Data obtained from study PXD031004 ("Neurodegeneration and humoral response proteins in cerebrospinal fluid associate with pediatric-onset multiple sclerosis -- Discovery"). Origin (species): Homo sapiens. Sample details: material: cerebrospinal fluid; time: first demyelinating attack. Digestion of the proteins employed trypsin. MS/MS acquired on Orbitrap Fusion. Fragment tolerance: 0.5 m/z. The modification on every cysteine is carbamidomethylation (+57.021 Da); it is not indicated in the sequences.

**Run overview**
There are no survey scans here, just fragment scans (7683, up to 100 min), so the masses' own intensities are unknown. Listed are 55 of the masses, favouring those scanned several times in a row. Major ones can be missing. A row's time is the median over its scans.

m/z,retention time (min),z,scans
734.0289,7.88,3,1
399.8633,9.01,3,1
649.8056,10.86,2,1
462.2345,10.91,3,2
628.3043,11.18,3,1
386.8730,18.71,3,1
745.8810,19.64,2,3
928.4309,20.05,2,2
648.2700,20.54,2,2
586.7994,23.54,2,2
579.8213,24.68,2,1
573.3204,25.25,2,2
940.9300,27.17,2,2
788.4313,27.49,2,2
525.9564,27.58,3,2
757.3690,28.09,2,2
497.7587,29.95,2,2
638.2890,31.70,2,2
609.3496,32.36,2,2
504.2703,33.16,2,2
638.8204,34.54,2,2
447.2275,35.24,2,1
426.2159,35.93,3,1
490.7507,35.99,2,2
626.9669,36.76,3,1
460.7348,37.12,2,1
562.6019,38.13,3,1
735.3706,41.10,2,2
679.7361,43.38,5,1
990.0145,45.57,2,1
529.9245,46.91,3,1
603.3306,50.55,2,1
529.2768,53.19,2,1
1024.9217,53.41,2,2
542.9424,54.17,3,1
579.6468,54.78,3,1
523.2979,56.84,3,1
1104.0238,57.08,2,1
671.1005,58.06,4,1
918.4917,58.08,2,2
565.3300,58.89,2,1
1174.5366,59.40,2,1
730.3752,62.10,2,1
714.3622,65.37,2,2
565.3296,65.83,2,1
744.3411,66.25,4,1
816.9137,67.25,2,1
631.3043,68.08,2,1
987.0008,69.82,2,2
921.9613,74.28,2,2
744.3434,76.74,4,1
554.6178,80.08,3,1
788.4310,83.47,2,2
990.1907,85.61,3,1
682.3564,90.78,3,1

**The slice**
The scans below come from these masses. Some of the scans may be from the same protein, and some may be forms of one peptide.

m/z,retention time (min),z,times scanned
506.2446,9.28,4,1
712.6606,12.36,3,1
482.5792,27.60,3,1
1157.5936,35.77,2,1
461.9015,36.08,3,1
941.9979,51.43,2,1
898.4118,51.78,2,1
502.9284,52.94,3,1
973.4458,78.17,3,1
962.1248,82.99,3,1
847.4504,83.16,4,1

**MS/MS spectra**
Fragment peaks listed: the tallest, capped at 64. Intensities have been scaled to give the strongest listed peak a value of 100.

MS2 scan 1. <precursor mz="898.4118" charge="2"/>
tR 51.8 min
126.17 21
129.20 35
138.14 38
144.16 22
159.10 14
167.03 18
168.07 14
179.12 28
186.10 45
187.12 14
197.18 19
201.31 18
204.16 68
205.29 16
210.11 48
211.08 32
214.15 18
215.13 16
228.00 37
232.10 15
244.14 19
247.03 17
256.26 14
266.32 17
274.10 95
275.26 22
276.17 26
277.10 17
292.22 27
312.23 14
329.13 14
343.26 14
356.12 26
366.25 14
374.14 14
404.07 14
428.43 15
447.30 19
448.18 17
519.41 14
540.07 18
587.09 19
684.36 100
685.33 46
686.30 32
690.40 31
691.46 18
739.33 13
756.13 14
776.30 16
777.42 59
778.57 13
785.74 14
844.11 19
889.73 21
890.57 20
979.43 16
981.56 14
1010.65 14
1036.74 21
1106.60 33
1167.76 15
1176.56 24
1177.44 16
Peak annotations:
mz,ion
204.16,y2 +GK
447.30,y4 +NE
777.42,y7 +GIC
1106.60,y10 +DTI
274.10,b2 +LC
690.40,b6
129.20,y1-18
186.10,y2-18
256.26,b2-18
343.26,b3-18
889.73,parent-18(2+)
691.46,b6 iso1
778.57,y7 iso1
Proposed sequence: LCSTLDDTIGICNEGK, 0.90
Source protein: Beta-defensin 130A (DEFB130A, P0DP74)

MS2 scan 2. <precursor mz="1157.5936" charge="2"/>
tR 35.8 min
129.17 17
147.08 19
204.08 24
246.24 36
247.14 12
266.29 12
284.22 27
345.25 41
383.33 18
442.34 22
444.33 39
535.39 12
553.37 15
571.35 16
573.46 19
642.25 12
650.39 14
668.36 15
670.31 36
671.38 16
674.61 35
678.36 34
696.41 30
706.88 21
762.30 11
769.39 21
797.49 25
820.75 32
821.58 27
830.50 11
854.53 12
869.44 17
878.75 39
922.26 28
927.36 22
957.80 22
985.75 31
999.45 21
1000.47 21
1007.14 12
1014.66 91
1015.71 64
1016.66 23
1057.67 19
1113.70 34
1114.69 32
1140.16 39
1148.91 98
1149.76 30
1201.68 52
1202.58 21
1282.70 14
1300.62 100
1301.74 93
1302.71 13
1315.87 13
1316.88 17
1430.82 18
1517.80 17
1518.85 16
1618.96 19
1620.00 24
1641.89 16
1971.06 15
Peak annotations:
mz,ion
147.08,y1 +K
246.24,y2 +V
345.25,y3 +V
444.33,y4 +V
573.46,y5 +E
674.61,y6 +T
830.50,y8 +GV
1014.66,y10 +PS
1113.70,y11 +V
1315.87,y13 +SD
1430.82,y14 +D
1517.80,y15 +S
1618.96,y16 +T
878.75,y17(2+) +H
922.26,y18(2+) +S
957.80,y19(2+) +A
1007.14,y20(2+) +V
1057.67,y21(2+) +T
696.41,b7
797.49,b8 +T
999.45,b10 +SD
1201.68,b12 +SD
1300.62,b13 +V
985.75,b20(2+)
129.17,y1-18
706.88,y14-18(2+)
284.22,b3-18
383.33,b4-18
678.36,b7-18
1282.70,b13-18
668.36,a7
769.39,a8
1148.91,parent-18(2+)
1015.71,y10 iso1
1202.58,b12 iso1
1301.74,b13 iso1
1518.85,y15 iso1
1620.00,y16 iso1
Proposed sequence: VTTVASHTSDSDVPSGVTEVVVK, 0.99
Source protein: Clusterin (CLU, P10909)

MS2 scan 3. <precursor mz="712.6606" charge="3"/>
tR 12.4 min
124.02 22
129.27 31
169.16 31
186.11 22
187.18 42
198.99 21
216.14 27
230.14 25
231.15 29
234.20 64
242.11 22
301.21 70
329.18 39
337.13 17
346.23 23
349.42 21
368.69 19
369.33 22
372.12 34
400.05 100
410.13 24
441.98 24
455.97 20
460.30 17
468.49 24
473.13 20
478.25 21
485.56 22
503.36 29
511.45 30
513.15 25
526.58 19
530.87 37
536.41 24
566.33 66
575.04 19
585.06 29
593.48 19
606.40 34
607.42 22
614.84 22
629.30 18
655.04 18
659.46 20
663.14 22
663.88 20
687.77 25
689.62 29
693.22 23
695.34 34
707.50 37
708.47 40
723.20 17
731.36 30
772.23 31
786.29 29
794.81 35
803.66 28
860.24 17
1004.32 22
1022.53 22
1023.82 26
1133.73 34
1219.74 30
Peak annotations:
mz,ion
234.20,y2 +SK
349.42,y3 +D
606.40,y5 +EQ
707.50,y6 +T
1022.53,y9 +ESV
329.18,b3 +VDN
400.05,b4 +A
513.15,b5 +L
129.27,y1-18
216.14,y2-18
460.30,y4-17
187.18,a2
301.21,a3
Proposed sequence: VDNALQSGNSQESVTEQDSK, 0.90
Source protein: Immunoglobulin kappa light chain (P0DOX7) (or a close relative)

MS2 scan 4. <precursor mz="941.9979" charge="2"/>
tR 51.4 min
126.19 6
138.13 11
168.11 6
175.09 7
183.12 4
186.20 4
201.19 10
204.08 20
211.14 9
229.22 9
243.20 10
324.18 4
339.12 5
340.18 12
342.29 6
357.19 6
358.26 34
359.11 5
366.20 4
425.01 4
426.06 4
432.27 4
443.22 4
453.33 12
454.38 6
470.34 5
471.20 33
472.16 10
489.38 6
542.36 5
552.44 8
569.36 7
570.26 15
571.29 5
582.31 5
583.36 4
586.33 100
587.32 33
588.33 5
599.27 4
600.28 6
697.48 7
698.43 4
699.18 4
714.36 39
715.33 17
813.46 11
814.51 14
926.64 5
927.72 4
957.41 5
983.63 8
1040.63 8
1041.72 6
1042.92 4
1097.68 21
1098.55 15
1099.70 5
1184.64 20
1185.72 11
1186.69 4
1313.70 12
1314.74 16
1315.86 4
Peak annotations:
mz,ion
175.09,y1 +R
569.36,y5
358.26,b4
471.20,b5 +L
1314.74,b12
552.44,y5-17
340.18,b4-18
453.33,b5-18
186.20,a2
243.20,a3
443.22,a5
359.11,b4 iso1
472.16,b5 iso1
Proposed sequence: RGGSLPSRHQTHGSHLR, 0.90
Source protein: Basement membrane-specific heparan sulfate proteoglycan core protein (HSPG2, P98160)

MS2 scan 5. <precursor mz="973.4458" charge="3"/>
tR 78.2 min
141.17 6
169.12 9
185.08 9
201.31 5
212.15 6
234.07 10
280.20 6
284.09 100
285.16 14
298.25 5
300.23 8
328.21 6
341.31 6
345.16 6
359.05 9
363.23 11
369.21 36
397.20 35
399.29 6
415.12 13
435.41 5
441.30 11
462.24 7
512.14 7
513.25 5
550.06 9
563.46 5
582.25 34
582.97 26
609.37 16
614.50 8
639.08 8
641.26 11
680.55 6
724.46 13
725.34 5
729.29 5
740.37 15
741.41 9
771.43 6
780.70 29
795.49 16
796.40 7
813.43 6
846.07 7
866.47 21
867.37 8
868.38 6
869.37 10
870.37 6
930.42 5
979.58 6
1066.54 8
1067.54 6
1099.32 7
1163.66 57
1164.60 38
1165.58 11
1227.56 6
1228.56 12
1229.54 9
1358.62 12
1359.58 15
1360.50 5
Peak annotations:
mz,ion
1066.54,y9
1359.58,y23(2+)
201.31,b2 +IS
298.25,b3 +P
1163.66,b20(2+)
280.20,b3-18
1067.54,y9 iso1
Proposed sequence: ISPLHSSDFCPTNCHVNVMEVSYPK, 0.45; alternatively none of these, 0.55
Source protein: Phosphatidylinositol 3,4,5-trisphosphate-dependent Rac exchanger 2 protein (PREX2, Q70Z35), if the peptide is right

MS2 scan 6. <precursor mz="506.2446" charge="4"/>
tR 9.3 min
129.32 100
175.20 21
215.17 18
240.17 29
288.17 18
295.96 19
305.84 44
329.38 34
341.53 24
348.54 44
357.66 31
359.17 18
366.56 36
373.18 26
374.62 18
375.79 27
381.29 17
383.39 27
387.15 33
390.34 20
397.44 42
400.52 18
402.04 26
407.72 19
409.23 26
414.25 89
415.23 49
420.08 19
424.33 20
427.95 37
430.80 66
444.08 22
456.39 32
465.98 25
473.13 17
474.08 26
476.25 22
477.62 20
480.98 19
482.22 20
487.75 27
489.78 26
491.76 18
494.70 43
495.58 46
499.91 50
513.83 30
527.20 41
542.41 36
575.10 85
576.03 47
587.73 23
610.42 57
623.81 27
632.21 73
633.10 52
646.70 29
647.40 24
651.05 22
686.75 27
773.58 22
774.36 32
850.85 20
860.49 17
Peak annotations:
mz,ion
175.20,y1 +R
414.25,y4 +PAA
542.41,y5 +K
773.58,y8 +SGS
860.49,y9 +S
430.80,y9(2+)
494.70,y10(2+) +Q
575.10,y11(2+) +C
632.21,y12(2+) +N
774.36,y15(2+) +ATL
373.18,b3 +EKD
474.08,b4 +T
240.17,b2-18
Proposed sequence: EKDTATLNCQSSGSKPAAR selected as M+1, 0.90
Source protein: Cell adhesion molecule 3 (CADM3, Q8N126)

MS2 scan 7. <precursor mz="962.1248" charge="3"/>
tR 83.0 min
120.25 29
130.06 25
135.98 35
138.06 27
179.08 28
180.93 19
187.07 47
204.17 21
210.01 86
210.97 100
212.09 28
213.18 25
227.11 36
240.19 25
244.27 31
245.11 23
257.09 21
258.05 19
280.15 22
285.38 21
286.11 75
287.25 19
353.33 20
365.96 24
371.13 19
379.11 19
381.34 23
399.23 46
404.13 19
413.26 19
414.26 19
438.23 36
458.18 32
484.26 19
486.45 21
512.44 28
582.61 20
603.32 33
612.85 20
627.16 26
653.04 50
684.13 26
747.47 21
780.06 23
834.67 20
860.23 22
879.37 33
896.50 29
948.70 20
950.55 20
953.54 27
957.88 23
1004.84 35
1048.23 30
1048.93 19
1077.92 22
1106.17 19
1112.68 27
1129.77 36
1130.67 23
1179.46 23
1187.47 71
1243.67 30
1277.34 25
Peak annotations:
mz,ion
138.06,y2(2+) +QK
438.23,y3 +Y
896.50,y15(2+)
1004.84,y17(2+) +TD
1048.23,y18(2+) +S
1129.77,y19(2+) +Y
1187.47,y20(2+) +D
1243.67,y21(2+) +L
187.07,b2 +EG
286.11,b3 +V
399.23,b4 +L
512.44,b5 +L
130.06,y1-17
950.55,y7 or a9
135.98,Y immonium
Proposed sequence: EGVLLDYSTDGGITWTLLHEMDYQK, 0.99
Source protein: Reelin (RELN, P78509)

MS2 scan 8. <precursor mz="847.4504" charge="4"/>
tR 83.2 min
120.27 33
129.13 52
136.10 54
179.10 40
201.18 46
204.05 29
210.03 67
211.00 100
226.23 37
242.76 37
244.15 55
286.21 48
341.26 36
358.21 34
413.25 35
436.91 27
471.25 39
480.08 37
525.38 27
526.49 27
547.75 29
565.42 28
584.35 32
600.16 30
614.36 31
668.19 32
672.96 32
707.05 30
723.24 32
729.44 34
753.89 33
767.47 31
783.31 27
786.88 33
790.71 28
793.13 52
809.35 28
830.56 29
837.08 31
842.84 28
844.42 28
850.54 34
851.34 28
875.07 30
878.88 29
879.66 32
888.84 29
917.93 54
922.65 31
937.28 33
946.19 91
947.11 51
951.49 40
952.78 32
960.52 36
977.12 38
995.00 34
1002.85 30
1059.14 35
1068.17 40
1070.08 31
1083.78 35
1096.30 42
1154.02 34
Peak annotations:
mz,ion
244.15,y2 +PK
358.21,y3 +N
471.25,y4 +I
584.35,y5 +L
917.93,y16(2+)
946.19,y17(2+) +G
1002.85,y18(2+) +I
286.21,b3 +LAT
600.16,b7
129.13,y1-18
226.23,y2-18
842.84,parent-18(4+)
120.27,F immonium
Proposed sequence: LATLGGSQALGLDGEIGNFEVGKEFDAILINPK, 0.90
Source protein: Guanine deaminase (GDA, Q9Y2T3)

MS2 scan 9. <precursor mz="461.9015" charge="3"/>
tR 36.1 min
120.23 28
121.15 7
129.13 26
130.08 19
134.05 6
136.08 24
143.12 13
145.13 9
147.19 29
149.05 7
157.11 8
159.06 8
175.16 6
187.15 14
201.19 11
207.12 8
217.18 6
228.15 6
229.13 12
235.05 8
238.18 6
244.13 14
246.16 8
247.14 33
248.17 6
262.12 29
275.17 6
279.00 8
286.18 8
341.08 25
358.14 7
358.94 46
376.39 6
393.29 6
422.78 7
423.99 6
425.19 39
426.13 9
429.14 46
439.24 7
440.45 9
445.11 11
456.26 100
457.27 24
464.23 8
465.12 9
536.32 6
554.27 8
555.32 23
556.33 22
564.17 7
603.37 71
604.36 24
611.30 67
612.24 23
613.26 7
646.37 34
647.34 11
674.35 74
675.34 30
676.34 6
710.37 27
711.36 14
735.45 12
Peak annotations:
mz,ion
147.19,y1 +K
262.12,y2 +N[Deamidated]
425.19,y3 +Y
554.27,y4 +E
611.30,y5 +G
710.37,y6 +V
228.15,b2 +RA
341.08,b3 +L
456.26,b4 +D
603.37,b5 +F
674.35,b6 +A
244.13,y2-18
536.32,y4-18
439.24,b4-17
129.13,a1 or y1-18
120.23,F immonium
136.08,Y immonium
426.13,y3 iso1
457.27,b4 iso1
604.36,b5 iso1
612.24,y5 iso1
675.34,b6 iso1
711.36,y6 iso1
Proposed sequence: RALDFAVGEYN[Deamidated]K, 0.99
Source protein: Cystatin-C (CST3, P01034)

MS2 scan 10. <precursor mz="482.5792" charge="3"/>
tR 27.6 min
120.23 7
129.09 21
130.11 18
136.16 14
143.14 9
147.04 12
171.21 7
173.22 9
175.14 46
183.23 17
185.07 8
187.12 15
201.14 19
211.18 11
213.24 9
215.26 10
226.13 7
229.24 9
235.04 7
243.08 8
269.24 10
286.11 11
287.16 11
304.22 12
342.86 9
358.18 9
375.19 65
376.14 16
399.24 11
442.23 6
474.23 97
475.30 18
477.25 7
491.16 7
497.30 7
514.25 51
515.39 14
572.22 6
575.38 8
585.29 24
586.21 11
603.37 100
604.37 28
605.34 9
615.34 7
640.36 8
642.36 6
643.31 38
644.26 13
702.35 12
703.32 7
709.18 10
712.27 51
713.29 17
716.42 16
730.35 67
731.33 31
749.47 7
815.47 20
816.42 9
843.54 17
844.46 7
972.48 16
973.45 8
Peak annotations:
mz,ion
175.14,y1 +R
304.22,y2 +E
375.19,y3 +A
474.23,y4 +V
603.37,y5 +Q[Deamidated]
716.42,y6 +L
286.11,b2 +RE
399.24,b3 +L
514.25,b4 +D
643.31,b5 +E
730.35,b6 +S
843.54,b7 +L
972.48,b8 +Q[Deamidated]
287.16,y2-17
358.18,y3-17
585.29,y5-18
497.30,b4-17
129.09,a1
615.34,a5
376.14,y3 iso1
475.30,y4 iso1
515.39,b4 iso1
586.21,y5-18 iso1
604.37,y5 iso1
644.26,b5 iso1
731.33,b6 iso1
844.46,b7 iso1
973.45,b8 iso1
Proposed sequence: RELDESLQ[Deamidated]VAER, 0.99
Source protein: Clusterin (CLU, P10909)

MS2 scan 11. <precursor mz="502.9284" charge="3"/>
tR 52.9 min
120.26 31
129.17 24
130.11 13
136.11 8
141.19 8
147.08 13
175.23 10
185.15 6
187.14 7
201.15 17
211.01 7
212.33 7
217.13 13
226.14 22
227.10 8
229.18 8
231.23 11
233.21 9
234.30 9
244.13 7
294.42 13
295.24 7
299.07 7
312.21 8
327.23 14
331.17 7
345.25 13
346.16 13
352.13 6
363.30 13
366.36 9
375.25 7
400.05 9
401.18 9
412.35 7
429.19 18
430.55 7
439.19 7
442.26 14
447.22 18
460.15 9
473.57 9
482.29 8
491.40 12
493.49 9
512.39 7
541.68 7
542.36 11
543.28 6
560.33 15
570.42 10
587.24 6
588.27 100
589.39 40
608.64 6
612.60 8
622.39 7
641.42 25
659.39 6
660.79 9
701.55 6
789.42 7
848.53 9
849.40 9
Peak annotations:
mz,ion
147.08,y1 +K
363.30,y3 +TD
491.40,y4 +Q
588.27,y5 +P
701.55,y6 +L
848.53,y7 +F
231.23,b2 +TE
346.16,b3 +D
447.22,b4 +T
560.33,b5 +I
659.39,b6 +V
460.15,b8(2+) +FL
129.17,y1-18
244.13,y2-18
345.25,y3-18
570.42,y5-18
429.19,b4-18
542.36,b5-18
641.42,b6-18
120.26,F immonium
589.39,y5 iso1
Proposed sequence: TEDTIVFLPQTDK, 0.99
Source protein: Prostaglandin-H2 D-isomerase (PTGDS, P41222)

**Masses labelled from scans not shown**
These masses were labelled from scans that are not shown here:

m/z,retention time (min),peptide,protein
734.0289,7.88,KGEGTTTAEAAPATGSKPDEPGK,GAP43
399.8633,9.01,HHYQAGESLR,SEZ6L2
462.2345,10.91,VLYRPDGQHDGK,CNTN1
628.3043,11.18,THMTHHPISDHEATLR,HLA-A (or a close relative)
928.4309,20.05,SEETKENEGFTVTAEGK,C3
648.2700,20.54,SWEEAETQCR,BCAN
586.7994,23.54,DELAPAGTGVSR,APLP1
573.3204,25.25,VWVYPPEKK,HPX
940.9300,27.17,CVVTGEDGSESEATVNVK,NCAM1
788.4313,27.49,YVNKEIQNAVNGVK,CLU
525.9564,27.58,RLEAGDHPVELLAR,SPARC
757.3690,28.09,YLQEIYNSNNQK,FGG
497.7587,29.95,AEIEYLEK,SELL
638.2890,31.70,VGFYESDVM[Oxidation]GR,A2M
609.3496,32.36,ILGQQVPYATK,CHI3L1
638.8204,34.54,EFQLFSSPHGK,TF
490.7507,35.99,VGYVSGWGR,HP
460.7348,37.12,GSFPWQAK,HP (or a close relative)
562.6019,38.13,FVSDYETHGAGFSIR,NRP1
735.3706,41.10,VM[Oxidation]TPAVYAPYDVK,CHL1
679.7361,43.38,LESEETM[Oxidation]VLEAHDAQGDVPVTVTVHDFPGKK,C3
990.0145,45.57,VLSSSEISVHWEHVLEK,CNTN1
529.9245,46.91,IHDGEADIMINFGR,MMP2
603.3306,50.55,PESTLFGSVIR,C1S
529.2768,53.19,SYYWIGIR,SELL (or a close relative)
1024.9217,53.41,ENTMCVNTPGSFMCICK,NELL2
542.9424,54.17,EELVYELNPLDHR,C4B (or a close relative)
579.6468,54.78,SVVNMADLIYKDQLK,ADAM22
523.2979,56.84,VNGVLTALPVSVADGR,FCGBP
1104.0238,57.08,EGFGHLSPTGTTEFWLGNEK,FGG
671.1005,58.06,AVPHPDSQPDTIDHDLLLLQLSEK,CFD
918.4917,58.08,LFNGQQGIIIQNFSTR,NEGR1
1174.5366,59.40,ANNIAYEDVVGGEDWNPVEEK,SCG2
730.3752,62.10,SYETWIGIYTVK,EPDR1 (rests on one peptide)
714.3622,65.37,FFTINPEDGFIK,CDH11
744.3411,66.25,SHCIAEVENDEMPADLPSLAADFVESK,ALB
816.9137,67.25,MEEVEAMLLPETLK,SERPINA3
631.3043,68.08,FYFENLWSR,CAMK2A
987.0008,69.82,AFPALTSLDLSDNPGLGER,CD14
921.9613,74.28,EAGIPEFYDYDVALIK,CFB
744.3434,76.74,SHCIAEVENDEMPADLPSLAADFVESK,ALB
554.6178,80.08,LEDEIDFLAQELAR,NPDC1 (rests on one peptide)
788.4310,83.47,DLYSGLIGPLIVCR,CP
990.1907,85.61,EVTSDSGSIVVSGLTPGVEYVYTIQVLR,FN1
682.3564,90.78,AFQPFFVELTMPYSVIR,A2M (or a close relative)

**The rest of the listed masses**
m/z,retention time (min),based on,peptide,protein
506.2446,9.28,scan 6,EKDTATLNCQSSGSKPAAR selected as M+1,CADM3
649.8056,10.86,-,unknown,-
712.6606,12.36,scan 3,VDNALQSGNSQESVTEQDSK,Immunoglobulin kappa light chain (P0DOX7) (or a close relative)
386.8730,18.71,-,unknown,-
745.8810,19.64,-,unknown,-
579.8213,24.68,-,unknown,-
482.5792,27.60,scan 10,RELDESLQ[Deamidated]VAER,CLU
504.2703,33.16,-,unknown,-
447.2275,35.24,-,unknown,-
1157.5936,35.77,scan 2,VTTVASHTSDSDVPSGVTEVVVK,CLU
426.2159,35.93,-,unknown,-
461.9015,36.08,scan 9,RALDFAVGEYN[Deamidated]K,CST3
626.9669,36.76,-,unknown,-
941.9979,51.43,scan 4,RGGSLPSRHQTHGSHLR,HSPG2
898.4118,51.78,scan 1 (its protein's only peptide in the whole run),LCSTLDDTIGICNEGK,DEFB130A (rests on one peptide)
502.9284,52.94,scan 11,TEDTIVFLPQTDK,PTGDS
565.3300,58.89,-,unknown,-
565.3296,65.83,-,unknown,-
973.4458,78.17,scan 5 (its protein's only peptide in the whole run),ISPLHSSDFCPTNCHVNVMEVSYPK (only a guess),"PREX2, if the peptide is right (rests on one peptide)"
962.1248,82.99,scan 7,EGVLLDYSTDGGITWTLLHEMDYQK,RELN
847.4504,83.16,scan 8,LATLGGSQALGLDGEIGNFEVGKEFDAILINPK,GDA

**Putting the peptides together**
- Scans 2 and 10: 2 peptides of Clusterin (CLU, P10909). These scans cover residues 325-336 and 386-408 of its 449 residues.